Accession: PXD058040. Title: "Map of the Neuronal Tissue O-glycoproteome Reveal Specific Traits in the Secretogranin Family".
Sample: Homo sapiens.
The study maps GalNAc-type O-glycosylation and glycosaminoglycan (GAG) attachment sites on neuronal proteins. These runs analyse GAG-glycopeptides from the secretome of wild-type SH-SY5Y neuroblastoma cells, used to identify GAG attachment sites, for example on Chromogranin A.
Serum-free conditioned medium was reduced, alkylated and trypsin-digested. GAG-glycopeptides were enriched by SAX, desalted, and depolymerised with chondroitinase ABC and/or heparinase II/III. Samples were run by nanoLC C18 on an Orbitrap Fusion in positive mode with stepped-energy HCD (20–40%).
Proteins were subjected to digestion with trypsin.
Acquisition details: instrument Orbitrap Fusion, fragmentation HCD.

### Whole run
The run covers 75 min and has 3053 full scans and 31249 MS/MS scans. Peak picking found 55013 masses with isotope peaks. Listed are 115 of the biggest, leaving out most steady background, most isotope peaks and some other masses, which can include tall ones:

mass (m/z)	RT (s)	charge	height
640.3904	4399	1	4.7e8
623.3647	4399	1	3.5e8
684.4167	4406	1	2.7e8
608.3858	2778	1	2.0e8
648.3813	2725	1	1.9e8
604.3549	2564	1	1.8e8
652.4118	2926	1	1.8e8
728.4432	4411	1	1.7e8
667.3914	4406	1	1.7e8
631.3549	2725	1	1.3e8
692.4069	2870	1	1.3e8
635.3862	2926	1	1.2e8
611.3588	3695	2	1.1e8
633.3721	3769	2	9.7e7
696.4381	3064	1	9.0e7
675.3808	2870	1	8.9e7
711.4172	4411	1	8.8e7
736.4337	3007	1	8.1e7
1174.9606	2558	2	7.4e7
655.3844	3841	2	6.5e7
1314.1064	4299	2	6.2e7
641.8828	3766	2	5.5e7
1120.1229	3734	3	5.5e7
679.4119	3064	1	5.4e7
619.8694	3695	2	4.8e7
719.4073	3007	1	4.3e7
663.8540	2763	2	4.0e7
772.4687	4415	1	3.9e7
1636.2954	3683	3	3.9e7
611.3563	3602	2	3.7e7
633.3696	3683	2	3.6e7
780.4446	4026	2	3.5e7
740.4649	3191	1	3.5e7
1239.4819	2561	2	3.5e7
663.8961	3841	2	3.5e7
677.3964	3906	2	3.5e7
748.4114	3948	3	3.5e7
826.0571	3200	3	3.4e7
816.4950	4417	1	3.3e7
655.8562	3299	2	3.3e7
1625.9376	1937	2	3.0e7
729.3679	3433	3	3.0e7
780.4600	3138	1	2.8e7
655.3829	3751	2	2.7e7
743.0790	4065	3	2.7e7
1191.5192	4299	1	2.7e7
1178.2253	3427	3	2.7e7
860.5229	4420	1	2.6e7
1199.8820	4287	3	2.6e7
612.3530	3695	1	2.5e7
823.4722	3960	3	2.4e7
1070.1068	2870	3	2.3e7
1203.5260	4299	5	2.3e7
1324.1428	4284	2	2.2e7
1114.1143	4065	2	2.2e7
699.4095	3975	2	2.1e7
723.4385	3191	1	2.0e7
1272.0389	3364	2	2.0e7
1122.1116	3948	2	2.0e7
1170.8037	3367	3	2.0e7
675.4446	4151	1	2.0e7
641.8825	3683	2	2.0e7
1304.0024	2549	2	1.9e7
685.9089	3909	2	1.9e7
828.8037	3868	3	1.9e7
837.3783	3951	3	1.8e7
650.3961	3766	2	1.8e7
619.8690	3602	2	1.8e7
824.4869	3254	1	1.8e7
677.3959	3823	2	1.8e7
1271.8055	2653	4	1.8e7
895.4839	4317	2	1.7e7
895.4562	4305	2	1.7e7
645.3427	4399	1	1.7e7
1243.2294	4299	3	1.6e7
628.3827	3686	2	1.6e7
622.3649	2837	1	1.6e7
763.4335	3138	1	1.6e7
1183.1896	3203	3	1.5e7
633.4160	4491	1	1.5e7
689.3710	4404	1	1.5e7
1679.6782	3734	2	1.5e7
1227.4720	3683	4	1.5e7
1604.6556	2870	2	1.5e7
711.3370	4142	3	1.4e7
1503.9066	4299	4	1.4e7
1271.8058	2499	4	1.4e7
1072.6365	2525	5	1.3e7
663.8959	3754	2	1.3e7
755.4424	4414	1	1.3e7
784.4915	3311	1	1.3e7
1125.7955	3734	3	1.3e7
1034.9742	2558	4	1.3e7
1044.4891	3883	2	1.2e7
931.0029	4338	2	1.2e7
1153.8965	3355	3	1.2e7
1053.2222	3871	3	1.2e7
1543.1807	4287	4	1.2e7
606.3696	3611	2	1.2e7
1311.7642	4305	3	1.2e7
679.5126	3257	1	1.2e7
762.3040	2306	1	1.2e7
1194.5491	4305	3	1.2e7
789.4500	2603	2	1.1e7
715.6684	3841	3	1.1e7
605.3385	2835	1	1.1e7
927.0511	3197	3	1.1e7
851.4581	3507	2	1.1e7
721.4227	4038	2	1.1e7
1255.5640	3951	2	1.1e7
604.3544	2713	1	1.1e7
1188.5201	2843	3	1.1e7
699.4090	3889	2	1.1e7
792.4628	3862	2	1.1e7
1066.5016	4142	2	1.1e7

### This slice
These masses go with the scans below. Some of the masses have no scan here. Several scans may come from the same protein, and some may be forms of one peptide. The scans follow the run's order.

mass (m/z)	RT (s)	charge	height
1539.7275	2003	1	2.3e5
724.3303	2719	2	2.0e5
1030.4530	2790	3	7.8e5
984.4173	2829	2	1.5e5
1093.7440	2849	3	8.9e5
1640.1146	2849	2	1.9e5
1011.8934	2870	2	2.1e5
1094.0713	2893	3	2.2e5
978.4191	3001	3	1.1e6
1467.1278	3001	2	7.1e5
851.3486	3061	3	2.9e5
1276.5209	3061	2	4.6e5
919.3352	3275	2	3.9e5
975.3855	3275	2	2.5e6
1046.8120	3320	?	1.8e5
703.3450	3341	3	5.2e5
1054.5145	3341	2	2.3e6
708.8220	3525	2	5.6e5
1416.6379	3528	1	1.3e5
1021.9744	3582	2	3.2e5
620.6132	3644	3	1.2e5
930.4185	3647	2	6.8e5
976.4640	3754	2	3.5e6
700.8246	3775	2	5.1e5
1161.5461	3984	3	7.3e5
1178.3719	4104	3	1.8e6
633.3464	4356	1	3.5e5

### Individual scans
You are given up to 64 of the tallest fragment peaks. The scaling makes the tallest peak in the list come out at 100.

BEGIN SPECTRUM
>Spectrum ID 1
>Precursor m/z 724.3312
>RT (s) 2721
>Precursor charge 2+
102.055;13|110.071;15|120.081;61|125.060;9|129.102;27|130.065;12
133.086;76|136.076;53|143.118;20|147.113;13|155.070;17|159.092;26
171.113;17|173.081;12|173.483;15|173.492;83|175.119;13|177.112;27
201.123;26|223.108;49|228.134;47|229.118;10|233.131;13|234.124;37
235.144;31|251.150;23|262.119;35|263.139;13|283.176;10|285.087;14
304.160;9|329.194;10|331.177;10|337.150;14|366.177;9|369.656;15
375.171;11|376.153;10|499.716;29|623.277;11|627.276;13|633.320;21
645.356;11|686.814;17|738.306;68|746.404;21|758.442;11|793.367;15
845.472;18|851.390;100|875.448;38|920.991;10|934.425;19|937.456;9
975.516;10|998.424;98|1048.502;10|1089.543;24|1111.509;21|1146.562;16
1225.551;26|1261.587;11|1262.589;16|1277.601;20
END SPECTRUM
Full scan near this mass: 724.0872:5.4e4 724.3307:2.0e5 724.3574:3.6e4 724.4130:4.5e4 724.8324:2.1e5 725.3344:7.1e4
Possible peptides:
1) IHDGEADIM[Oxidation]INFG, 99%
Source protein: 72 kDa type IV collagenase (MMP2, P08253)
Labelled peaks: Imm-E (102.055) | Imm-H (110.071) | Imm-F (120.081) | y2 (223.108) | b2 (251.150) | y3 (337.150) | b3 (366.177) | b7(2+) (369.656) | internal M[Oxidation]IN (375.171) | internal DIM[Oxidation] (376.153) | b9(2+) (499.716) | b6 (623.277) | b12(2+) (686.814) | b7 (738.306) | b8 (851.390) | b9-CH4SO (934.425) | b9 (998.424) | b10 (1111.509) | b11 (1225.551)

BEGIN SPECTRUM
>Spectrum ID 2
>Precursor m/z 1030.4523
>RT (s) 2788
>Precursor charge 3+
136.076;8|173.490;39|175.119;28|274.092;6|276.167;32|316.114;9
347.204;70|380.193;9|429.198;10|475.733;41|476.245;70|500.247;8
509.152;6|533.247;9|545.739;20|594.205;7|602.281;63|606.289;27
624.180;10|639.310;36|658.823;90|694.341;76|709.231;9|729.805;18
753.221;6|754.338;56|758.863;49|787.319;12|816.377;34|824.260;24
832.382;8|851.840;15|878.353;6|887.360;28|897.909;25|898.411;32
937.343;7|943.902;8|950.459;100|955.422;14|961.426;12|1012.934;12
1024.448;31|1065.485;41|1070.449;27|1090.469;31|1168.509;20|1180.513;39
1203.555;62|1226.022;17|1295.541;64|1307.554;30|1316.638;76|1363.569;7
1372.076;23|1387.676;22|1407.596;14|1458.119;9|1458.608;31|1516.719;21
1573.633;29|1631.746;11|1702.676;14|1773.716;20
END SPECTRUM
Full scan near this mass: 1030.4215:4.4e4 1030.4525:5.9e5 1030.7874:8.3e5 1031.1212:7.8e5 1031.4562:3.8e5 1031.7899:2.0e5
Possible peptides:
1) HLEPEPEEEIIAEDYDDDPVDYEATR, 99%
Source protein: Polyglutamine-binding protein 1 (PQBP1, O60828)
Labelled peaks: Imm-Y (136.076) | y1 (175.119) | y2 (276.167) | internal AED (316.114) | y3 (347.204) | b3 (380.193) | internal IAED (429.198) | y8(2+) (475.733) | y4 (476.245) | internal DYDD (509.152) | y9(2+) (533.247) | b9(2+) (545.739) | b10(2+) (602.281) | b5 (606.289) | y5 (639.310) | b11(2+) (658.823) | b12(2+) (694.341) | y12(2+) (729.805) | y6 (754.338) | b13(2+) (758.863) | y13(2+) (787.319) | b14(2+) (816.377) | b7 (832.382) | y14(2+) (851.840) | y15-H2O(2+) (878.353) | y15(2+) (887.360) | b15(2+) (897.909) | b15(2+)+i (898.411) | y16(2+) (943.902) | y8 (950.459) | b16(2+) (955.422) | b8 (961.426) | b17(2+) (1012.934) | precursor-H2O(3+) (1024.448) | y9 (1065.485) | b18(2+) (1070.449) | b9 (1090.469) | b20(2+) (1168.509) | y10 (1180.513) | b10 (1203.555) | b21(2+) (1226.022) | y11 (1295.541) | b22(2+) (1307.554) | b11 (1316.638) | b23(2+) (1372.076) | b12 (1387.676) | b24(2+) (1407.596) | b25(2+) (1458.119) | y12 (1458.608) | b13 (1516.719) | y13 (1573.633) | b14 (1631.746) | y14 (1702.676) | y15 (1773.716)

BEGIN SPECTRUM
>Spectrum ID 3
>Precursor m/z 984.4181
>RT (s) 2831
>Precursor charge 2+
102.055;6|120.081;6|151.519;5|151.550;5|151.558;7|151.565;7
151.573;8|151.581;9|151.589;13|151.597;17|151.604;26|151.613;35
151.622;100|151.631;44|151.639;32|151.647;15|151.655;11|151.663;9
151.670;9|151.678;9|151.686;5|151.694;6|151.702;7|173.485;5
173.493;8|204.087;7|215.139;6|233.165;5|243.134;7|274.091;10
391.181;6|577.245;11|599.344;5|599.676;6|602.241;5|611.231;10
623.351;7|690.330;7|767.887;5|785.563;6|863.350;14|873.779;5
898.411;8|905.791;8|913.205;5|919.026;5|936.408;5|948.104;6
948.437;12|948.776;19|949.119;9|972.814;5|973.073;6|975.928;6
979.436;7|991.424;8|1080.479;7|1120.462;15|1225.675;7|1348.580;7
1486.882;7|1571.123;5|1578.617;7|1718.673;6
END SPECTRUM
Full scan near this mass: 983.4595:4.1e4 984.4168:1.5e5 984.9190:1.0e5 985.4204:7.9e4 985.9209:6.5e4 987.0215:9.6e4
Possible peptides:
1) EIFDDDLEDDALDADEK, 90%
Source protein: DNA polymerase alpha catalytic subunit (POLA1, P09884)
Labelled peaks: a1 (102.055) | Imm-F (120.081) | a2 (215.139) | b2 (243.134) | y3 (391.181) | y5 (577.245) | b5-H2O (602.241) | y6 (690.330) | y15(2+) (863.350) | y9 (991.424) | y10 (1120.462) | y12 (1348.580) | y14 (1578.617)

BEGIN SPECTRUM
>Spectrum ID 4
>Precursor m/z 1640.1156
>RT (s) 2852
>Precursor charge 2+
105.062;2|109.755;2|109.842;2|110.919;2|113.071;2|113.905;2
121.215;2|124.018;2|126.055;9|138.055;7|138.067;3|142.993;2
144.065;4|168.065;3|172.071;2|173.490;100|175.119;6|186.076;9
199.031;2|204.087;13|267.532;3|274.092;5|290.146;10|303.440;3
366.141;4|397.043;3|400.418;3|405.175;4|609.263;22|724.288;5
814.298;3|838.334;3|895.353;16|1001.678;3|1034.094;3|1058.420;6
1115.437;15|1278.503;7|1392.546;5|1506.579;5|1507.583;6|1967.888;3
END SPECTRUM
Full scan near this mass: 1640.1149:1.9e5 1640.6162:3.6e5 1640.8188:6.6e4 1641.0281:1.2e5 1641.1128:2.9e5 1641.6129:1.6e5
Possible peptides:
1) GGDGYDGGYGGFDDYGGYNNYGYGNDGFDDR, 90%
Source protein: Heterogeneous nuclear ribonucleoprotein H3 (HNRNPH3, P31942)
Labelled peaks: y1 (175.119) | y2 (290.146) | y3 (405.175) | y5 (609.263) | y6 (724.288) | y7 (838.334) | y8 (895.353) | y9 (1058.420) | y10 (1115.437) | y11 (1278.503) | y12 (1392.546) | y13 (1506.579) | y13+i (1507.583)

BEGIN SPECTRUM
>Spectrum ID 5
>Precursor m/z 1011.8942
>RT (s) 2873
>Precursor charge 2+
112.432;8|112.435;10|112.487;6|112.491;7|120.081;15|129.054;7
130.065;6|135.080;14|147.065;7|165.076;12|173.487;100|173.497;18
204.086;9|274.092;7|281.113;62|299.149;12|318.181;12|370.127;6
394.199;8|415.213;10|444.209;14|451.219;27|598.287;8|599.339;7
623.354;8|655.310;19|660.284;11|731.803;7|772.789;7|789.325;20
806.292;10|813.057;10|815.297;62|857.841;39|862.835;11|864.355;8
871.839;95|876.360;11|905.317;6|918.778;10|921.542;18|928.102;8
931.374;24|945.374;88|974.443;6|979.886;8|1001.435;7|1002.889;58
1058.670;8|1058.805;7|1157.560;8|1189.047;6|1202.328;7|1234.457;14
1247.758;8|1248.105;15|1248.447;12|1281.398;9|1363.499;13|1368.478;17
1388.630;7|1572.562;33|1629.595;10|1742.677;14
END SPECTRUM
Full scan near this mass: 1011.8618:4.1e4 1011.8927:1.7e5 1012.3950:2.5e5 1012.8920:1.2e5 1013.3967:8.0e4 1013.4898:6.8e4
Possible peptides:
1) [Carbamidomethyl]-KEESEESDDDM[Oxidation]GFGLFD, 35%
2) K[Carbamidomethyl]EESEESDDDM[Oxidation]GFGLFD, 30%
Source protein: Large ribosomal subunit protein P2 (RPLP2, P05387) (or a close relative), if the peptide is right
Labelled peaks for the first candidate: Imm-F (120.081) | y2 (281.113) | internal FGL (318.181) | y3 (394.199) | b3 (444.209) | y4 (451.219) | y5 (598.287) | y6 (655.310) | b5 (660.284) | b6 (789.325) | b14-H2O(2+) (806.292) | b14(2+) (815.297) | b15-H2O(2+) (862.835) | b15(2+) (871.839) | b7 (876.360) | b16(2+) (945.374) | precursor-H2O(2+) (1002.889) | y11 (1234.457) | y12 (1363.499) | b11 (1368.478) | b13 (1572.562) | b14 (1629.595) | b15 (1742.677)

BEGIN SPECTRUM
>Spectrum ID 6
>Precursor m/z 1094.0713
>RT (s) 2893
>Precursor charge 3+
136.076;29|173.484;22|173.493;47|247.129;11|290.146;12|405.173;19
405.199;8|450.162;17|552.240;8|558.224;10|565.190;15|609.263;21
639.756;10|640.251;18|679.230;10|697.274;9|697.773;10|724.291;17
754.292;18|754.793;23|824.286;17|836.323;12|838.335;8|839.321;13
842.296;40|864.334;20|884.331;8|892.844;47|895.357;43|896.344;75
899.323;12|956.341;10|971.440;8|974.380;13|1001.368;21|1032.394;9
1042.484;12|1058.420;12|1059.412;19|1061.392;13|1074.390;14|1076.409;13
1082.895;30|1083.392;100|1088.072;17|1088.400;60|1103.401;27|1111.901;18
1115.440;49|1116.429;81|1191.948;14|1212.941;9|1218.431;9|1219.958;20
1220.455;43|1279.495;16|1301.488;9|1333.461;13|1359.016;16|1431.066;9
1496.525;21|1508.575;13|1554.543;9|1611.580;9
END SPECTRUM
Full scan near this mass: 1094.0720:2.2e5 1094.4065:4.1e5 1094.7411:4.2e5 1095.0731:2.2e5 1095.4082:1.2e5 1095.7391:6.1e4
Against scan 4, the neutral mass is about 0.98 Da heavier. Recurring here: that scan's y2, y3, y5 and y6. Moved by the same mass: that scan's y7 to 839.321, y8 to 896.344, y9 to 1059.412, y10 to 1116.429, y11 to 1279.495.
Possible peptides:
1) GGDGYDGGYGGFDDYGGYNNYGYGN[Deamidated]DGFDDR, 55%
2) GGDGYDGGYGGFDDYGGYN[Deamidated]NYGYGNDGFDDR, 10%
3) GGDGYDGGYGGFDDYGGYNN[Deamidated]YGYGNDGFDDR, 10%
Source protein: Heterogeneous nuclear ribonucleoprotein H3 (HNRNPH3, P31942), if the peptide is right
Labelled peaks for the first candidate: Imm-Y (136.076) | y2 (290.146) | y3 (405.173) | b5 (450.162) | y4 (552.240) | b6 (565.190) | y5 (609.263) | y11(2+) (640.251) | b8 (679.230) | y12(2+) (697.274) | y12(2+)+i (697.773) | y6 (724.291) | y13(2+) (754.292) | y13(2+)+i (754.793) | b9-H2O (824.286) | y7 (839.321) | b9 (842.296) | y15(2+) (864.334) | y16-NH3(2+) (884.331) | y16(2+) (892.844) | y8 (896.344) | b10 (899.323) | b11 (956.341) | y17(2+) (974.380) | y9 (1059.412) | precursor-H2O(3+) (1088.072) | precursor-NH3(3+) (1088.400) | b12 (1103.401) | y10 (1116.429) | b13 (1218.431) | y22(2+) (1219.958) | y22(2+)+i (1220.455) | y11 (1279.495) | y23(2+) (1301.488) | b14 (1333.461) | b15 (1496.525)

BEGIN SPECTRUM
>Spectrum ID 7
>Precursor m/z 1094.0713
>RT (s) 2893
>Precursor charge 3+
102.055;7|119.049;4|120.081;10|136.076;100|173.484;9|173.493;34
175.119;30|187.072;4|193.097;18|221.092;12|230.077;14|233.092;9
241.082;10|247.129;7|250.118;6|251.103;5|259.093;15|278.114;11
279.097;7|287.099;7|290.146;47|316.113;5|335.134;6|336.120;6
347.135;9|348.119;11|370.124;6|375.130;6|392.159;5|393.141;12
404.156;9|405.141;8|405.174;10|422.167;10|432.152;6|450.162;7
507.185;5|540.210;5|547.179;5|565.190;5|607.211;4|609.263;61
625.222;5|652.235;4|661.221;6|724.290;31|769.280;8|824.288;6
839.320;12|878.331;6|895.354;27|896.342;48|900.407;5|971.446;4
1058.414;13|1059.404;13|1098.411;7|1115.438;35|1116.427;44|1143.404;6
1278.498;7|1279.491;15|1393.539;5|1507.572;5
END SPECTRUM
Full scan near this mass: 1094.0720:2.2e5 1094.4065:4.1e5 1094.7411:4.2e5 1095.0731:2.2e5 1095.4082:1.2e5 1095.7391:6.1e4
Relative to scan 4, this peptide measures about 0.98 Da heavier. Recurring here: scan 4's y1, y2, y3, y5 and y6. Shifted by that mass: that scan's y7 to 839.320, y8 to 896.342, y9 to 1059.404, y10 to 1116.427, y11 to 1279.491.
Possible peptides:
1) GGDGYDGGYGGFDDYGGYNNYGYGN[Deamidated]DGFDDR, 98%
Source protein: Heterogeneous nuclear ribonucleoprotein H3 (HNRNPH3, P31942)
Labelled peaks: Imm-F (120.081) | Imm-Y (136.076) | y1 (175.119) | internal GY-CO (193.097) | internal GY (221.092) | b3 (230.077) | internal YN-CO (250.118) | internal YD-CO (251.103) | internal YN (278.114) | internal YD (279.097) | b4 (287.099) | y2 (290.146) | internal GYN (335.134) | internal DGY (336.120) | internal YNN (392.159) | internal GDGY (393.141) | y3 (405.174) | a5 (422.167) | b5-H2O (432.152) | b5 (450.162) | b6-H2O (547.179) | b6 (565.190) | y5 (609.263) | b8-H2O (661.221) | y6 (724.290) | b9-H2O (824.288) | y7 (839.320) | y8-H2O (878.331) | y8 (896.342) | y9 (1059.404) | y10-H2O (1098.411) | y10 (1116.427) | y11 (1279.491) | y12 (1393.539) | y13 (1507.572)

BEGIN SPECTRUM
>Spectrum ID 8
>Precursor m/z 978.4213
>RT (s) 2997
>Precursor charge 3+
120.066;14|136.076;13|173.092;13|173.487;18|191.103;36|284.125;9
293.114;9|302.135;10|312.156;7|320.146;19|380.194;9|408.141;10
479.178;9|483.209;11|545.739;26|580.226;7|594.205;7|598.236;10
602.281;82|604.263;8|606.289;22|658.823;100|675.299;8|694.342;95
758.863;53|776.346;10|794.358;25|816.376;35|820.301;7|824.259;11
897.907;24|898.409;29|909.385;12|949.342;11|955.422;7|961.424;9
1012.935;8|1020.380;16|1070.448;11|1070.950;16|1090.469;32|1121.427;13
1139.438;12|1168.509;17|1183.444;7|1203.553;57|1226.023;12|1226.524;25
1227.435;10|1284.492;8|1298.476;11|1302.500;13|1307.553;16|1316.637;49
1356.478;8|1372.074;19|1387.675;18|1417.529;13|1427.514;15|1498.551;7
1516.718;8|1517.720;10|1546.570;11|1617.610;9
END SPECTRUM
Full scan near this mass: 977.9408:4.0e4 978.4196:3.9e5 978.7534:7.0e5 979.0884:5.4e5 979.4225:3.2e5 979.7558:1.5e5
Compared with scan 2, the neutral mass is about 156.09 Da lighter. The peaks in common include scan 2's b15(2+), b16(2+), b17(2+), b18(2+), b20(2+), b21(2+), b22(2+) and b23(2+). Shifted by that mass: that scan's y4 to 320.146 (y3 here), y5 to 483.209 (y4 here), y6 to 598.236 (y5 here), y8 to 794.358 (y7 here), y9 to 909.385 (y8 here).
Possible peptides:
1) HLEPEPEEEIIAEDYDDDPVDYEAT, 99%
Source protein: Polyglutamine-binding protein 1 (PQBP1, O60828)
Labelled peaks: y1 (120.066) | Imm-Y (136.076) | y2-H2O (173.092) | y2 (191.103) | internal YE (293.114) | y3-H2O (302.135) | internal DPV (312.156) | y3 (320.146) | b3 (380.194) | internal EDY (408.141) | internal AEDY (479.178) | y4 (483.209) | b9(2+) (545.739) | y5-H2O (580.226) | y5 (598.236) | b10(2+) (602.281) | internal PVDYE (604.263) | b5 (606.289) | b11(2+) (658.823) | internal PVDYEA (675.299) | b12(2+) (694.342) | b13(2+) (758.863) | y7-H2O (776.346) | y7 (794.358) | b14(2+) (816.376) | b15(2+) (897.907) | b15(2+)+i (898.409) | y8 (909.385) | b16(2+) (955.422) | b8 (961.424) | b17(2+) (1012.935) | b18(2+) (1070.448) | b18(2+)+i (1070.950) | b9 (1090.469) | y10-H2O (1121.427) | y10 (1139.438) | b20(2+) (1168.509) | b10 (1203.553) | b21(2+) (1226.023) | b21(2+)+i (1226.524) | y11-H2O (1284.492) | y11 (1302.500) | b22(2+) (1307.553) | b11 (1316.637) | b23(2+) (1372.074) | b12 (1387.675) | y12 (1417.529) | b13 (1516.718) | b13+i (1517.720) | y13 (1546.570) | y14 (1617.610)

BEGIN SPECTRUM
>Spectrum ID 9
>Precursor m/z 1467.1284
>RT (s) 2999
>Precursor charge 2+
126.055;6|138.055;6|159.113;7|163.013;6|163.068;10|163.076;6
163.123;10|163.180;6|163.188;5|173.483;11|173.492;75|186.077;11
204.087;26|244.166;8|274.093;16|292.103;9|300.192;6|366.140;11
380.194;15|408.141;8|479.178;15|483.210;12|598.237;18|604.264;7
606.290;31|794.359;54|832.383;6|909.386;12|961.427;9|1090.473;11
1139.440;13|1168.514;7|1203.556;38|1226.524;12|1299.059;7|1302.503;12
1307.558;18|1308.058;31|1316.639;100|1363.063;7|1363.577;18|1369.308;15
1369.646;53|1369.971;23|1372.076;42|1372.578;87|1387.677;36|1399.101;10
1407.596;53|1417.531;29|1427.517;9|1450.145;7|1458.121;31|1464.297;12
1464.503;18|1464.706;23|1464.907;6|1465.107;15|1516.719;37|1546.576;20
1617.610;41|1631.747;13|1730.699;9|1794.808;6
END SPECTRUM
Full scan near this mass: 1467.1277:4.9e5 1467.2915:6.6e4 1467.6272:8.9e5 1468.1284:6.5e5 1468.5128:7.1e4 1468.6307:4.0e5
The same neutral mass as scan 8, in a different charge state and at about the same time. Recurring here: scan 8's y5, y7, y8, y10, y11, y12, y13 and y14.
Possible peptides:
1) HLEPEPEEEIIAEDYDDDPVDYEAT, 99%
Source protein: Polyglutamine-binding protein 1 (PQBP1, O60828)
Labelled peaks: b3 (380.194) | internal EDY (408.141) | internal AEDY (479.178) | y4 (483.210) | y5 (598.237) | internal PVDYE (604.264) | b5 (606.290) | y7 (794.359) | b7 (832.383) | y8 (909.386) | b8 (961.427) | b9 (1090.473) | y10 (1139.440) | b20(2+) (1168.514) | b10 (1203.556) | y11 (1302.503) | b22(2+) (1307.558) | b22(2+)+i (1308.058) | b11 (1316.639) | b23-H2O(2+) (1363.063) | b23(2+) (1372.076) | b23(2+)+i (1372.578) | b12 (1387.677) | b24(2+) (1407.596) | y12 (1417.531) | precursor-H2O(2+) (1458.121) | b13 (1516.719) | y13 (1546.576) | y14 (1617.610) | b14 (1631.747) | y15 (1730.699) | b15 (1794.808)

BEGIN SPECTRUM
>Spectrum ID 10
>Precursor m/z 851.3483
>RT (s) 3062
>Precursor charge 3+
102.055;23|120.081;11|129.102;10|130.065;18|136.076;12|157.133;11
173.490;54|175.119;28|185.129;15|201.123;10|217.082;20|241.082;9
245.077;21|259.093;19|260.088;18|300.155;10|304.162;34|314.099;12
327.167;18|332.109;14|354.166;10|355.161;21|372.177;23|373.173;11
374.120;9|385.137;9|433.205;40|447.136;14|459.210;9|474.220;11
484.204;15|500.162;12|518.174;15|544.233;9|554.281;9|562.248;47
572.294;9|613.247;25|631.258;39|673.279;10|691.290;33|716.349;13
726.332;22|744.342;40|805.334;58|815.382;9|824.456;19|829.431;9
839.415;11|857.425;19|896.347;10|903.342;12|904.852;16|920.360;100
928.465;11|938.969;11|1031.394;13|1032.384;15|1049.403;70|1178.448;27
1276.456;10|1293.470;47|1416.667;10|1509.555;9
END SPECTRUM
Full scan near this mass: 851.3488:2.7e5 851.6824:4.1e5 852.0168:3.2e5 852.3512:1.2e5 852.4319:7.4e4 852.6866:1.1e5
Possible peptides:
1) GDSIEEILADSEDEEDNEEEER, 99%
Source protein: RRP12-like protein (RRP12, Q5JTH9)
Labelled peaks: Imm-E (102.055) | internal LA-CO (157.133) | y1 (175.119) | internal LA (185.129) | internal SI (201.123) | internal SE (217.082) | internal EE-H2O (241.082) | internal ED (245.077) | internal EE (259.093) | b3 (260.088) | internal LAD (300.155) | y2 (304.162) | internal DSE-H2O (314.099) | internal DSE (332.109) | internal IEE-H2O (354.166) | b4-H2O (355.161) | internal IEE (372.177) | b4 (373.173) | internal EDE (374.120) | y3 (433.205) | internal DSED (447.136) | internal SIEE (459.210) | b5-H2O (484.204) | y4-H2O (544.233) | y4 (562.248) | b6-H2O (613.247) | b6 (631.258) | y5-H2O (673.279) | y5 (691.290) | a7 (716.349) | b7-H2O (726.332) | b7 (744.342) | y6 (805.334) | a8 (829.431) | b8-H2O (839.415) | b8 (857.425) | y15-NH3(2+) (896.347) | y7-NH3 (903.342) | y15(2+) (904.852) | y7 (920.360) | b9 (928.465) | y8-H2O (1031.394) | y8-NH3 (1032.384) | y8 (1049.403) | y9 (1178.448) | y10-NH3 (1276.456) | y10 (1293.470) | y12 (1509.555)

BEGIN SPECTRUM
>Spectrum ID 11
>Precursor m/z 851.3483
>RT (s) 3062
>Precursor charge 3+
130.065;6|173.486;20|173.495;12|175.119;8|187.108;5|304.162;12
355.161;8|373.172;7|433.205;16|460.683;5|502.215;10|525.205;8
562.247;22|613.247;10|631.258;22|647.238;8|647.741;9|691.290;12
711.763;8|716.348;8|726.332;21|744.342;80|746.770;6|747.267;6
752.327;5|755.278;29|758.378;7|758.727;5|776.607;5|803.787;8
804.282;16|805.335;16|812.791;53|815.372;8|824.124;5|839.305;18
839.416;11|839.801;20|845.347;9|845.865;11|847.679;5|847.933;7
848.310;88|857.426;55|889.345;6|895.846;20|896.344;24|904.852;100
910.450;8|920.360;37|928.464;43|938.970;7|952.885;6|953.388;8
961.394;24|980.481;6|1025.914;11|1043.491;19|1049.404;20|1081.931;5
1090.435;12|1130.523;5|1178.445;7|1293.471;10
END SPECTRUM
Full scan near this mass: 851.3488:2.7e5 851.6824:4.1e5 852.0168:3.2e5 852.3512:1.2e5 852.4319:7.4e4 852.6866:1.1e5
Same precursor as scan 10 and at about the same time. Shared peaks include that scan's y4, y5, y6, y7, y8, y9, y10 and y15(2+).
Possible peptides:
1) GDSIEEILADSEDEEDNEEEER, 99%
Source protein: RRP12-like protein (RRP12, Q5JTH9)
Labelled peaks: y1 (175.119) | y2 (304.162) | b4-H2O (355.161) | b4 (373.172) | y3 (433.205) | y7(2+) (460.683) | b5 (502.215) | y8(2+) (525.205) | y4 (562.247) | b6-H2O (613.247) | b6 (631.258) | y10(2+) (647.238) | y10(2+)+i (647.741) | y5 (691.290) | y11(2+) (711.763) | a7 (716.348) | b7-H2O (726.332) | b7 (744.342) | y12-NH3(2+) (746.770) | y12-NH3(2+)+i (747.267) | y12(2+) (755.278) | y13-H2O(2+) (803.787) | y13-NH3(2+) (804.282) | y6 (805.335) | y13(2+) (812.791) | y14-H2O(2+) (839.305) | b8-H2O (839.416) | y14-NH3(2+) (839.801) | precursor-H2O(3+) (845.347) | y14(2+) (848.310) | b8 (857.426) | y15-H2O(2+) (895.846) | y15-NH3(2+) (896.344) | y15(2+) (904.852) | b9-H2O (910.450) | y7 (920.360) | b9 (928.464) | y16-NH3(2+) (952.885) | y16-NH3(2+)+i (953.388) | y16(2+) (961.394) | y17(2+) (1025.914) | b10 (1043.491) | y8 (1049.404) | y18-NH3(2+) (1081.931) | y18(2+) (1090.435) | b11 (1130.523) | y9 (1178.445) | y10 (1293.471)

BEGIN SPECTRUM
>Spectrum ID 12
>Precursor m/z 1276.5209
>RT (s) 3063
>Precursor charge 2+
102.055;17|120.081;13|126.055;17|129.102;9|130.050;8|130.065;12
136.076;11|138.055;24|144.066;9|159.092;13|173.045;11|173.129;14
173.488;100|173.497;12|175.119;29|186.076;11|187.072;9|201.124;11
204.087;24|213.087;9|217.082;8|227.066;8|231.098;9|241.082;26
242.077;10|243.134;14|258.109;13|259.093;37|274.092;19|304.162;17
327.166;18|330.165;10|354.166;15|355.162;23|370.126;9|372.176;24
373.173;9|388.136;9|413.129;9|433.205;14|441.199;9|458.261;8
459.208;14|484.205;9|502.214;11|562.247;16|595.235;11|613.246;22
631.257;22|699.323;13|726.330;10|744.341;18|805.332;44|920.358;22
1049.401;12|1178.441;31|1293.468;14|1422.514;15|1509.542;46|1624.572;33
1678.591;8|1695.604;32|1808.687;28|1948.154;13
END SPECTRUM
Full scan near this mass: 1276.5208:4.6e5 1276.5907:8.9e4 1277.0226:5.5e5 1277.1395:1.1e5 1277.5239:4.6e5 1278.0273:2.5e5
The same neutral mass as scan 10, at another charge and at about the same time. The peaks in common include that scan's y3, y4, y6, y7, y8, y9, y10 and y12.
Possible peptides:
1) GDSIEEILADSEDEEDNEEEER, 99%
Source protein: RRP12-like protein (RRP12, Q5JTH9)
Labelled peaks: Imm-E (102.055) | internal SI-CO (173.129) | y1 (175.119) | internal AD (187.072) | internal SI (201.124) | internal SE (217.082) | internal EE-CO (231.098) | internal EE-H2O (241.082) | b3-H2O (242.077) | internal IE (243.134) | internal EE (259.093) | y2 (304.162) | internal SIE (330.165) | internal IEE-H2O (354.166) | b4-H2O (355.162) | internal EEE-H2O (370.126) | internal IEE (372.176) | b4 (373.173) | internal EEE (388.136) | y3 (433.205) | internal SIEE (459.208) | b5-H2O (484.205) | b5 (502.214) | y4 (562.247) | b6-H2O (613.246) | b6 (631.257) | b7-H2O (726.330) | b7 (744.341) | y6 (805.332) | y7 (920.358) | y8 (1049.401) | y9 (1178.441) | y10 (1293.468) | y11 (1422.514) | y12 (1509.542) | y13 (1624.572) | y14-NH3 (1678.591) | y14 (1695.604) | y15 (1808.687)

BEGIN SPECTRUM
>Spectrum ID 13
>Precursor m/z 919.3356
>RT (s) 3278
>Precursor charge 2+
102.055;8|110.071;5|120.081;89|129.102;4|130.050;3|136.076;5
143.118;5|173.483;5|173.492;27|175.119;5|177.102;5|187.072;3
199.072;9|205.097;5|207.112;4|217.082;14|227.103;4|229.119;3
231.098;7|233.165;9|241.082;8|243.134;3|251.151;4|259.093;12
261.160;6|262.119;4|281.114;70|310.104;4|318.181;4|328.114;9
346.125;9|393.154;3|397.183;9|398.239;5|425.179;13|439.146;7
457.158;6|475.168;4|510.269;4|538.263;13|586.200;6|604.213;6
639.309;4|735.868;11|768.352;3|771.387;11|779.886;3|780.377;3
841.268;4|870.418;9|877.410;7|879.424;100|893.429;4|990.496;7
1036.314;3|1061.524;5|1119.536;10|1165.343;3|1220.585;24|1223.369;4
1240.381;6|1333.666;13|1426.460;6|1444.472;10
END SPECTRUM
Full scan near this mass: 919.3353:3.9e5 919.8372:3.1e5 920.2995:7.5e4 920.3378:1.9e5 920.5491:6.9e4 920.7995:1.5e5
Possible peptides:
1) EESEESDDDM[Oxidation]GFGLFD, 99%
Source protein: Large ribosomal subunit protein P2 (RPLP2, P05387) (or a close relative)
Labelled peaks: a1 (102.055) | Imm-F (120.081) | a2 (231.098) | b2-H2O (241.082) | b2 (259.093) | internal GFG (262.119) | y2 (281.114) | internal FGL (318.181) | b3-H2O (328.114) | b3 (346.125) | b4-H2O (457.158) | b4 (475.168) | b5-H2O (586.200) | b5 (604.213) | b10-H2O (1165.343) | b11 (1240.381) | b13-H2O (1426.460) | b13 (1444.472)

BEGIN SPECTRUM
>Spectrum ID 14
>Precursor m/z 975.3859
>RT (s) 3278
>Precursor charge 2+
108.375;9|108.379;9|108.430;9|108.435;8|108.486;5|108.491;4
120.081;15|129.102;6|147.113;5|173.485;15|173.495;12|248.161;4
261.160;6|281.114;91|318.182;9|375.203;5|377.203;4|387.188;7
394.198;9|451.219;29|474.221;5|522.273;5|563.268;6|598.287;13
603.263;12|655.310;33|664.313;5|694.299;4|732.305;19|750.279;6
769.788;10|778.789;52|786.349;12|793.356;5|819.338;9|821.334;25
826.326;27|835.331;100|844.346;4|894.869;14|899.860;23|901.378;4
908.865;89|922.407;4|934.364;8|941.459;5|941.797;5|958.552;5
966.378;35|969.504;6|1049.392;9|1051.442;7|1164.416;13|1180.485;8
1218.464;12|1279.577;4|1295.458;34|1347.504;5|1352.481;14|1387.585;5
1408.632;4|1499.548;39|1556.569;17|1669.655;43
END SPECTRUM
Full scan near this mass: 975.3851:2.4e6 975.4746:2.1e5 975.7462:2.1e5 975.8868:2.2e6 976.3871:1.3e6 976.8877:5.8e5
Against scan 13, this peptide measures about 112.10 Da heavier. Shared peaks include that scan's y2. Shifted by that mass: that scan's b11 to 1352.481 (b12 here), b13 to 1556.569 (b14 here).
Possible peptides:
1) KEESEESDDDMGFGLFD, 99%
Source protein: Large ribosomal subunit protein P2 (RPLP2, P05387) (or a close relative)
Labelled peaks: Imm-F (120.081) | internal LF (261.160) | y2 (281.114) | internal FGL (318.182) | internal GFGL (375.203) | b3 (387.188) | y3 (394.198) | y4 (451.219) | b4 (474.221) | y5 (598.287) | b5 (603.263) | y6 (655.310) | b6 (732.305) | b13(2+) (750.279) | b14-H2O(2+) (769.788) | b14(2+) (778.789) | y7 (786.349) | b7 (819.338) | b15-H2O(2+) (826.326) | b15(2+) (835.331) | b16-H2O(2+) (899.860) | y8 (901.378) | b16(2+) (908.865) | b8 (934.364) | precursor-H2O(2+) (966.378) | b9 (1049.392) | b10 (1164.416) | y11 (1218.464) | b11 (1295.458) | y12 (1347.504) | b12 (1352.481) | b13 (1499.548) | b14 (1556.569) | b15 (1669.655)
Probably mixed in: EQSELDQDLDDVEEVEEEETGEETK, 3+, precursor 975.41. Ions: y1 (147.113) | y2 (248.161) | y3 (377.203) | y5 (563.268) | y6 (664.313) | y7 (793.356) | y8 (922.407) | y9 (1051.442) | y10 (1180.485) | b12 (1387.585)

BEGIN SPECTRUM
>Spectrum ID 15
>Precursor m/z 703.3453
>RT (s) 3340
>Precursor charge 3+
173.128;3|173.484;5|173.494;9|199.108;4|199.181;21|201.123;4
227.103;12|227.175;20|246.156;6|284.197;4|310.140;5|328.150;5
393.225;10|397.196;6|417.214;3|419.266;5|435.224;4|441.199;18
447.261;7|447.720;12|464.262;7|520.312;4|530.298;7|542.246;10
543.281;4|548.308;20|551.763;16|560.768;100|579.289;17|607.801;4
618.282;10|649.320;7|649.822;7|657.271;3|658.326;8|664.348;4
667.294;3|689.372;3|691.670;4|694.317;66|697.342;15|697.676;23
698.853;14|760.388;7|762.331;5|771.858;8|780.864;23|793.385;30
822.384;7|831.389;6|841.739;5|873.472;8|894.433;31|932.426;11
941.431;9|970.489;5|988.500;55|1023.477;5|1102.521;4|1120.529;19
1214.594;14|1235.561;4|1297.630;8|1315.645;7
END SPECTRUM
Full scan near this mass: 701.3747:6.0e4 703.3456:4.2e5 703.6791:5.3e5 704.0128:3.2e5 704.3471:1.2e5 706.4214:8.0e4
Possible peptides:
1) IIGYTPDLDPETVDDAFAR, 99%
Source protein: 72 kDa type IV collagenase (MMP2, P08253)
Labelled peaks: internal TV-CO (173.128) | internal TP (199.108) | a2 (199.181) | internal TV (201.123) | internal PE (227.103) | b2 (227.175) | y2 (246.156) | b3 (284.197) | internal PET-H2O (310.140) | internal PET (328.150) | y3 (393.225) | y7(2+) (397.196) | a4 (419.266) | internal IGYT (435.224) | internal PDLD (441.199) | b4 (447.261) | y8(2+) (447.720) | y4 (464.262) | a5 (520.312) | b5-H2O (530.298) | internal PETVD (542.246) | b5 (548.308) | y10-H2O(2+) (551.763) | y10(2+) (560.768) | y5 (579.289) | y11(2+) (618.282) | internal PETVDD (657.271) | internal PDLDPE (667.294) | y6 (694.317) | precursor-H2O(3+) (697.342) | precursor-NH3(3+) (697.676) | b7 (760.388) | y14-H2O(2+) (771.858) | y14(2+) (780.864) | y7 (793.385) | y15-H2O(2+) (822.384) | y15(2+) (831.389) | b8 (873.472) | y8 (894.433) | y17-H2O(2+) (932.426) | y17(2+) (941.431) | b9-H2O (970.489) | b9 (988.500) | y9 (1023.477) | y10-H2O (1102.521) | y10 (1120.529) | b11 (1214.594) | y11 (1235.561) | b12-H2O (1297.630) | b12 (1315.645)

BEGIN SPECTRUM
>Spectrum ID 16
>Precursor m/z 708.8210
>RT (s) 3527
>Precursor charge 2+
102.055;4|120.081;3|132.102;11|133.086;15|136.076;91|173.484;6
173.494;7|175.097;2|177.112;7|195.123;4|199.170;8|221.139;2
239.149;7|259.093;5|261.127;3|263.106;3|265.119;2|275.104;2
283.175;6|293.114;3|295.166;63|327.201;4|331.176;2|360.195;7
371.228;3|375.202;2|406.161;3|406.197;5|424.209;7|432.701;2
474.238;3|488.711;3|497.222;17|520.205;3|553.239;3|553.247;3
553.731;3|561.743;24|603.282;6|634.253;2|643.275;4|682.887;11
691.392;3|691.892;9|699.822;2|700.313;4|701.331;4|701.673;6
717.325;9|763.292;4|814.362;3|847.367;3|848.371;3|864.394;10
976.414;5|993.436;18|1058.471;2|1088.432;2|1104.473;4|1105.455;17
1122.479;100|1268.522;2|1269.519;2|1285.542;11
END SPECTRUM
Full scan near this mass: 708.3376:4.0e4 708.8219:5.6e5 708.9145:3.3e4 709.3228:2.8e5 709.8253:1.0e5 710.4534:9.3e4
Possible peptides:
1) M[Oxidation]LVNENFEEYL, 99%
Source protein: Retinol-binding protein 1 (RBP1, P09455)
Labelled peaks: Imm-E (102.055) | Imm-F (120.081) | y1 (132.102) | Imm-Y (136.076) | internal EE (259.093) | b2 (261.127) | internal EY-CO (265.119) | internal EY-H2O (275.104) | internal EY (293.114) | y2 (295.166) | internal LVN (327.201) | b3 (360.195) | internal FEE (406.161) | y3-H2O (406.197) | y3 (424.209) | b4 (474.238) | internal ENFE (520.205) | y4 (553.247) | b5 (603.282) | precursor-H2O(2+) (699.822) | y5 (700.313) | b6 (717.325) | y6 (814.362) | b7-NH3 (847.367) | b7-NH3+i (848.371) | b7 (864.394) | b8-NH3 (976.414) | b8 (993.436) | b9-H2O (1104.473) | b9-NH3 (1105.455) | b9 (1122.479) | b10-NH3 (1268.522) | b10-NH3+i (1269.519) | b10 (1285.542)

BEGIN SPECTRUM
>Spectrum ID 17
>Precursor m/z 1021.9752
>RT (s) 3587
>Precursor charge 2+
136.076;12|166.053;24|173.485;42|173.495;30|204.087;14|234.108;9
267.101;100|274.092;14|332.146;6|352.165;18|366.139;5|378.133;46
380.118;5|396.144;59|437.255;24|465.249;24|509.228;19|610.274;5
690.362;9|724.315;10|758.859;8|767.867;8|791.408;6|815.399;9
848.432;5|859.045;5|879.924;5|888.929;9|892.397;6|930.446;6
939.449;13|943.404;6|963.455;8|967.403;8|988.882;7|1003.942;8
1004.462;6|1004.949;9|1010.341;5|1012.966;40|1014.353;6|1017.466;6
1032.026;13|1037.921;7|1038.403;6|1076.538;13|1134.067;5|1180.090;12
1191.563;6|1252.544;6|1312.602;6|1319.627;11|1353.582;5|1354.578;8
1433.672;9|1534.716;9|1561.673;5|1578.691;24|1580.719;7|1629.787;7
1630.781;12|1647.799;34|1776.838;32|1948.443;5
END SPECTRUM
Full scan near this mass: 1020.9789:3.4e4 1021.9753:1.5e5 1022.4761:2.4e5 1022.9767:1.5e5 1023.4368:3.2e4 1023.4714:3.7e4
Possible peptides:
1) FFGLPQTGDLDQNTIETM[Oxidation], 99%
Source protein: 72 kDa type IV collagenase (MMP2, P08253)
Labelled peaks: y1 (166.053) | y2 (267.101) | y3-CH4SO (332.146) | b3 (352.165) | y3-H2O (378.133) | y3 (396.144) | a4 (437.255) | b4 (465.249) | y4 (509.228) | y5 (610.274) | b6 (690.362) | y6 (724.315) | b7 (791.408) | b8 (848.432) | b9 (963.455) | y8 (967.403) | precursor-H2O(2+) (1012.966) | b10 (1076.538) | b11 (1191.563) | y11 (1252.544) | b12 (1319.627) | y12 (1353.582) | y12+i (1354.578) | b13 (1433.672) | b14 (1534.716) | y14-NH3 (1561.673) | y14 (1578.691) | b15-H2O (1629.787) | b15-NH3 (1630.781) | b15 (1647.799) | b16 (1776.838)

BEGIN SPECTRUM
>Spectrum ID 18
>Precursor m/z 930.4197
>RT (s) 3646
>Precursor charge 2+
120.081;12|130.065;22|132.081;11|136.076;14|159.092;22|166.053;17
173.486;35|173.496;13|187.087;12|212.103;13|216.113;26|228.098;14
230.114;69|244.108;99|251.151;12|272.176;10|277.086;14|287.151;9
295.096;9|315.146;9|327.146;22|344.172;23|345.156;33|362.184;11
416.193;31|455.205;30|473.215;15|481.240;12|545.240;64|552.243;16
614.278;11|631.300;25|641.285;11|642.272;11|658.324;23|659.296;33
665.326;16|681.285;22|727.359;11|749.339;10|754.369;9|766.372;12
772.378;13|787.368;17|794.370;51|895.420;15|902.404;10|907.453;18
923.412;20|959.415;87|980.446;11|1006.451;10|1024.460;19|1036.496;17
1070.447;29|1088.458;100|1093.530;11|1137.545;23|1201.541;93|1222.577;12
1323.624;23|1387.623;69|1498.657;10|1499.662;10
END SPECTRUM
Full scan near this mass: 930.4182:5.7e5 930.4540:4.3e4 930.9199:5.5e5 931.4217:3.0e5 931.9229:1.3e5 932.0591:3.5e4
Possible peptides:
1) GWTQWIEGDELHLEM[Oxidation], 99%
Source protein: Retinol-binding protein 1 (RBP1, P09455)
Labelled peaks: Imm-W (159.092) | y1 (166.053) | internal TQ-H2O (212.103) | a2 (216.113) | internal TQ (230.114) | b2 (244.108) | internal LH (251.151) | y2-H2O (277.086) | internal QW-CO (287.151) | y2 (295.096) | internal QW (315.146) | b3-H2O (327.146) | b3 (345.156) | internal WTQ (416.193) | b4-H2O (455.205) | b4 (473.215) | y4-CH4SO (481.240) | y4 (545.240) | a5 (631.300) | b5-H2O (641.285) | b5-NH3 (642.272) | y5 (658.324) | b5 (659.296) | y12-H2O(2+) (749.339) | b6-H2O (754.369) | b6 (772.378) | y6 (787.368) | y8-CH4SO (895.420) | y8 (959.415) | y9-CH4SO (1024.460) | y9-H2O (1070.447) | y9 (1088.458) | y10-CH4SO (1137.545) | y10 (1201.541) | y11-CH4SO (1323.624) | y11 (1387.623) | y12-NH3 (1498.657) | y12-NH3+i (1499.662)

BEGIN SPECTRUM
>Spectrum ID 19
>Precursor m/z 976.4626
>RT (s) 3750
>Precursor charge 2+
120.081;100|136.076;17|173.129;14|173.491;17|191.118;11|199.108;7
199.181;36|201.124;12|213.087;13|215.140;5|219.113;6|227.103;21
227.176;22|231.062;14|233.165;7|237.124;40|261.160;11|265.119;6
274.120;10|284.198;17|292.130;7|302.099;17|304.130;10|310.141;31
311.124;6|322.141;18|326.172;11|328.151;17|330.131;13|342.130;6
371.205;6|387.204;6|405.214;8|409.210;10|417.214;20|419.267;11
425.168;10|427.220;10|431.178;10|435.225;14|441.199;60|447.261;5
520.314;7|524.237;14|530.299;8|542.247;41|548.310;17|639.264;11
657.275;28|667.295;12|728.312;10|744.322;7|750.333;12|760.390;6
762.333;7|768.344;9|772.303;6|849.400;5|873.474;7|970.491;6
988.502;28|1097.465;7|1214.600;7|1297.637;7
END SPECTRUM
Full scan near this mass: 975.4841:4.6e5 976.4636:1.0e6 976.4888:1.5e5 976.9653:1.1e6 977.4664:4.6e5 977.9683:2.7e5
Compared with scan 15, the neutral mass is about 156.10 Da lighter. Recurring here: scan 15's b2, b3, b4, b5, b7, b8, b9 and b11. Moved by the same mass: that scan's y3 to 237.124 (y2 here).
Possible peptides:
1) IIGYTPDLDPETVDDAFA, 99%
Source protein: 72 kDa type IV collagenase (MMP2, P08253)
Labelled peaks: Imm-F (120.081) | Imm-Y (136.076) | a2 (199.181) | y2-H2O (219.113) | b2 (227.176) | y2 (237.124) | b3 (284.198) | internal DDA (302.099) | internal GYT-H2O (304.130) | internal PET-H2O (310.141) | internal GYT (322.141) | internal PDL (326.172) | internal PET (328.151) | internal VDD (330.131) | internal DPE (342.130) | a4 (419.267) | internal TPDL (427.220) | internal TVDD (431.178) | internal IGYT (435.225) | internal PDLD (441.199) | b4 (447.261) | a5 (520.314) | b5-H2O (530.299) | internal PETVD (542.247) | b5 (548.310) | internal PETVDD (657.275) | internal PDLDPE (667.295) | b7 (760.390) | b8 (873.474) | b9-H2O (970.491) | b9 (988.502) | b11 (1214.600) | b12-H2O (1297.637)

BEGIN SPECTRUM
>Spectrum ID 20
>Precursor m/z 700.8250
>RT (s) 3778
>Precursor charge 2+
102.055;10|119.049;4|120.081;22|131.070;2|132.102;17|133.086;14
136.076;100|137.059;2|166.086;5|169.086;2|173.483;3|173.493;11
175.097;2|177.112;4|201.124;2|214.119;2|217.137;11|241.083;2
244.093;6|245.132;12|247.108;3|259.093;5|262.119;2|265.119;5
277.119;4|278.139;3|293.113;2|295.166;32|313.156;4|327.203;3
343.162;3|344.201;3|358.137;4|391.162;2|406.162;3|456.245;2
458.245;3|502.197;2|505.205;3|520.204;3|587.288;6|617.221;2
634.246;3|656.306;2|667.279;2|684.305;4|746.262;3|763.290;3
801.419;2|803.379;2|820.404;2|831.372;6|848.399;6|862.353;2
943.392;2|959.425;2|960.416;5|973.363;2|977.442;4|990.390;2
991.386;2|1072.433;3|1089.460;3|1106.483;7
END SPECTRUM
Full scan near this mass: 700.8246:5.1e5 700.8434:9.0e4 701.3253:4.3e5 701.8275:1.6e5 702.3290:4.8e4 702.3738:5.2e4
Against scan 16, this peptide measures about 15.99 Da lighter. Recurring here: that scan's y1 and y2. Shifted by that mass: scan 16's b2 to 245.132, b3 to 344.201, b4 to 458.245, b5 to 587.288, b7 to 848.399.
Possible peptides:
1) MLVNENFEEYL, 99%
Source protein: Retinol-binding protein 1 (RBP1, P09455)
Labelled peaks: Imm-E (102.055) | Imm-F (120.081) | y1 (132.102) | Imm-Y (136.076) | internal VN (214.119) | a2 (217.137) | internal EE-H2O (241.083) | internal NE (244.093) | b2 (245.132) | internal EE (259.093) | internal NF (262.119) | internal EY-CO (265.119) | internal FE (277.119) | internal EY (293.113) | y2 (295.166) | internal LVN (327.203) | internal VNE (343.162) | b3 (344.201) | internal NEN (358.137) | internal ENF (391.162) | internal FEE (406.162) | internal LVNE (456.245) | b4 (458.245) | internal NENF (505.205) | internal ENFE (520.204) | b5 (587.288) | b6-NH3 (684.305) | a7 (820.404) | b7-NH3 (831.372) | b7 (848.399) | b8-H2O (959.425) | b8-NH3 (960.416) | b8 (977.442) | b9-NH3 (1089.460) | b9 (1106.483)

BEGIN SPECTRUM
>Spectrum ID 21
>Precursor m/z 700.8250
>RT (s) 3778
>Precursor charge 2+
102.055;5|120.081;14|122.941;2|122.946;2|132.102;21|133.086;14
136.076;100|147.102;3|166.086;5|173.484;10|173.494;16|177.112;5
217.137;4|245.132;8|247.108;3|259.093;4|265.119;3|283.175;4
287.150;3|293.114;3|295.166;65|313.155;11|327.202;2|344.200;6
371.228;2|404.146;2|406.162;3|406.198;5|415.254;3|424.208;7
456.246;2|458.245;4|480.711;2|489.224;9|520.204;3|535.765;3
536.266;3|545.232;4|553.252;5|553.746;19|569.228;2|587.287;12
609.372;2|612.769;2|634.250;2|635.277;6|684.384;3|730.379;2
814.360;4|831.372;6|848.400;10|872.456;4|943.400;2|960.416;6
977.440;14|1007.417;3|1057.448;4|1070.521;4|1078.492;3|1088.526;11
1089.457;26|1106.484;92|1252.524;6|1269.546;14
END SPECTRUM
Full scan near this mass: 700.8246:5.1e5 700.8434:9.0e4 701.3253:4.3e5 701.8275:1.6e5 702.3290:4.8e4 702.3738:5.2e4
Same precursor as scan 20 and at about the same time. The peaks in common include that scan's b3, b4, b5, b7, b8, b9, y1 and y2.
Possible peptides:
1) MLVNENFEEYL, 99%
Source protein: Retinol-binding protein 1 (RBP1, P09455)
Labelled peaks: Imm-E (102.055) | Imm-F (120.081) | y1 (132.102) | Imm-Y (136.076) | a2 (217.137) | b2 (245.132) | internal EE (259.093) | internal EY-CO (265.119) | internal EY (293.114) | y2 (295.166) | internal LVN (327.202) | b3 (344.200) | internal FEE (406.162) | y3-H2O (406.198) | y3 (424.208) | internal LVNE (456.246) | b4 (458.245) | internal ENFE (520.204) | y4 (553.252) | internal FEEY (569.228) | b5 (587.287) | y6 (814.360) | b7-NH3 (831.372) | b7 (848.400) | y7 (943.400) | b8-NH3 (960.416) | b8 (977.440) | y8 (1057.448) | a9 (1078.492) | b9-NH3 (1089.457) | b9 (1106.484) | b10-NH3 (1252.524) | b10 (1269.546)

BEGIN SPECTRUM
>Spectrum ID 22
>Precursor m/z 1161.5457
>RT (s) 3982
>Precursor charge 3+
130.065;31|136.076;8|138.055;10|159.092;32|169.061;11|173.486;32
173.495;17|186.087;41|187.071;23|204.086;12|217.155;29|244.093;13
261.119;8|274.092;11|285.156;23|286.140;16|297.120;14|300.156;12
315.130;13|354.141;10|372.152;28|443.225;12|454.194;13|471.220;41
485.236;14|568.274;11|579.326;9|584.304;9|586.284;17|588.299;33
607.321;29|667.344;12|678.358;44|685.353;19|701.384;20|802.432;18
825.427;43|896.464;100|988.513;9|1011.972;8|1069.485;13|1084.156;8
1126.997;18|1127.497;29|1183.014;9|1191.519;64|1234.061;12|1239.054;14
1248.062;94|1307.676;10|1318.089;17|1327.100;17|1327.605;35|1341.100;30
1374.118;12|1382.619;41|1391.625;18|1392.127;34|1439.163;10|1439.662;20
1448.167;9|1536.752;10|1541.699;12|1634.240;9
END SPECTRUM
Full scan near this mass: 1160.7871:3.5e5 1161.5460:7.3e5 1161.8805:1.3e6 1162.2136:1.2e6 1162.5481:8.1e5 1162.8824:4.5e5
Possible peptides:
1) DGLLAHAFAPGTGVGGDSHFDDDELWTLGEGQVV, 90%
Source protein: 72 kDa type IV collagenase (MMP2, P08253)
Labelled peaks: Imm-W (159.092) | internal GE-H2O (169.061) | internal GQ (186.087) | internal GE (187.071) | y2 (217.155) | internal GEG (244.093) | internal GQV (285.156) | b3 (286.140) | internal EGQ-H2O (297.120) | internal LGE (300.156) | internal EGQ (315.130) | internal GEGQ (372.152) | a6 (579.326) | y6 (588.299) | b6 (607.321) | b7 (678.358) | y7 (701.384) | y8 (802.432) | b8 (825.427) | b9 (896.464) | y9 (988.513) | b21(2+) (1011.972) | b22(2+) (1069.485) | b23(2+) (1126.997) | b23(2+)+i (1127.497) | b24(2+) (1191.519) | b25-H2O(2+) (1239.054) | b25(2+) (1248.062) | b14 (1307.676) | b26(2+) (1341.100) | b27-H2O(2+) (1382.619) | b27(2+) (1391.625) | b27(2+)+i (1392.127) | b28-H2O(2+) (1439.163) | b28-H2O(2+)+i (1439.662) | b28(2+) (1448.167) | b17 (1536.752)

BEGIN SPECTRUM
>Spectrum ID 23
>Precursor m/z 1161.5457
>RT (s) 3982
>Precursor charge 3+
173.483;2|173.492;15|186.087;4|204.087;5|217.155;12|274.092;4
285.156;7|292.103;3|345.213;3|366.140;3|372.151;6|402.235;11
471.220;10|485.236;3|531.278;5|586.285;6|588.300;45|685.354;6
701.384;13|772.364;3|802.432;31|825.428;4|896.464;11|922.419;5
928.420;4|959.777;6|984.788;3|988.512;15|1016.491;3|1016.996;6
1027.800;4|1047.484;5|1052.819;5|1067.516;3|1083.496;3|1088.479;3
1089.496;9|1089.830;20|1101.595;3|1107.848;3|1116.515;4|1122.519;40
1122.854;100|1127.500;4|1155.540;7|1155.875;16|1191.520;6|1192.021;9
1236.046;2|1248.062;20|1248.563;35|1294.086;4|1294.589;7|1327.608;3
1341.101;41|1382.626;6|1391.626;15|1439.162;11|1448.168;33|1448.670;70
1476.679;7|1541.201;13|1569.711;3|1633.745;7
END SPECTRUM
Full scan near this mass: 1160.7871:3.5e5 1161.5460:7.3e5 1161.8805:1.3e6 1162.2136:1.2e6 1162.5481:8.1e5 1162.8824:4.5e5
Same precursor as scan 22 and at about the same time. Recurring here: that scan's b26(2+), b27(2+), b28(2+), y2, y6, y7, y8 and y9.
Possible peptides:
1) DGLLAHAFAPGTGVGGDSHFDDDELWTLGEGQVV, 90%
Source protein: 72 kDa type IV collagenase (MMP2, P08253)
Labelled peaks: internal GQ (186.087) | y2 (217.155) | internal GQV (285.156) | y3 (345.213) | internal GEGQ (372.151) | y4 (402.235) | y5 (531.278) | y6 (588.300) | y7 (701.384) | y8 (802.432) | b8 (825.428) | b9 (896.464) | y9 (988.512) | y20(2+) (1088.479) | y10 (1101.595) | precursor-H2O(3+) (1155.540) | precursor-NH3(3+) (1155.875) | b24(2+) (1191.520) | b24(2+)+i (1192.021) | b25(2+) (1248.062) | b25(2+)+i (1248.563) | y25(2+) (1294.086) | y25(2+)+i (1294.589) | b26(2+) (1341.101) | b27-H2O(2+) (1382.626) | b27(2+) (1391.626) | b28-H2O(2+) (1439.162) | b28(2+) (1448.168) | b28(2+)+i (1448.670) | b29(2+) (1476.679) | b30(2+) (1541.201) | b31(2+) (1569.711) | b32(2+) (1633.745)

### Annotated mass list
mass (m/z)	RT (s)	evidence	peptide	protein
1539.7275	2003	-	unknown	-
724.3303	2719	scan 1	IHDGEADIM[Oxidation]INFG	MMP2
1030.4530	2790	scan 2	HLEPEPEEEIIAEDYDDDPVDYEATR	PQBP1
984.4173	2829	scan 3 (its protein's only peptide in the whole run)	EIFDDDLEDDALDADEK	POLA1 (rests on one peptide)
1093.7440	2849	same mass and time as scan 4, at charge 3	GGDGYDGGYGGFDDYGGYNNYGYGNDGFDDR	HNRNPH3
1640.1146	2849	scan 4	GGDGYDGGYGGFDDYGGYNNYGYGNDGFDDR	HNRNPH3
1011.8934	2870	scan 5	[Carbamidomethyl]-KEESEESDDDM[Oxidation]GFGLFD (only a guess)	RPLP2 (or a close relative), if the peptide is right
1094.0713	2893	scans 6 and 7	GGDGYDGGYGGFDDYGGYNNYGYGN[Deamidated]DGFDDR	HNRNPH3
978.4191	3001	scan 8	HLEPEPEEEIIAEDYDDDPVDYEAT	PQBP1
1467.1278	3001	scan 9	HLEPEPEEEIIAEDYDDDPVDYEAT	PQBP1
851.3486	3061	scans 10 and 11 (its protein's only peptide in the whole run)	GDSIEEILADSEDEEDNEEEER	RRP12 (rests on one peptide)
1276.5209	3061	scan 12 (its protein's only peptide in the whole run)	GDSIEEILADSEDEEDNEEEER	RRP12 (rests on one peptide)
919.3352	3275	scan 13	EESEESDDDM[Oxidation]GFGLFD	RPLP2 (or a close relative)
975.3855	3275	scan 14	KEESEESDDDMGFGLFD	RPLP2 (or a close relative)
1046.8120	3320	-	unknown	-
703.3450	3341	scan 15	IIGYTPDLDPETVDDAFAR	MMP2
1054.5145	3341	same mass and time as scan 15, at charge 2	IIGYTPDLDPETVDDAFAR	MMP2
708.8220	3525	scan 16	M[Oxidation]LVNENFEEYL	RBP1
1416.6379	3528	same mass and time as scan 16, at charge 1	M[Oxidation]LVNENFEEYL	RBP1
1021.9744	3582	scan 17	FFGLPQTGDLDQNTIETM[Oxidation]	MMP2
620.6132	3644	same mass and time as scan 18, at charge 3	GWTQWIEGDELHLEM[Oxidation]	RBP1
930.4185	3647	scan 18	GWTQWIEGDELHLEM[Oxidation]	RBP1
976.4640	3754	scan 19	IIGYTPDLDPETVDDAFA	MMP2
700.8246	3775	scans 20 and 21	MLVNENFEEYL	RBP1
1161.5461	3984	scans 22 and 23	DGLLAHAFAPGTGVGGDSHFDDDELWTLGEGQVV	MMP2
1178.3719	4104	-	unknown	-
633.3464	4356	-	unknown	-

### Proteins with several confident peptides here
- Scans 1, 15, 17, 19, 22 and 23: 5 peptides of 72 kDa type IV collagenase (MMP2, P08253). These scans cover residues 80-97, 128-146, 162-174 and 188-221 of its 660 residues.
- Scans 2, 8 and 9: 2 peptides of Polyglutamine-binding protein 1 (PQBP1, O60828). These scans cover residues 19-44 of its 265 residues.
- Scans 13 and 14: 2 peptides of Large ribosomal subunit protein P2 (RPLP2, P05387). These scans cover residues 99-115 of its 115 residues. Each could also come from a close relative. Scan 5 may belong here too.
- Scans 16, 18, 20 and 21: 2 peptides of Retinol-binding protein 1 (RBP1, P09455). These scans cover residues 11-21 and 106-120 of its 135 residues.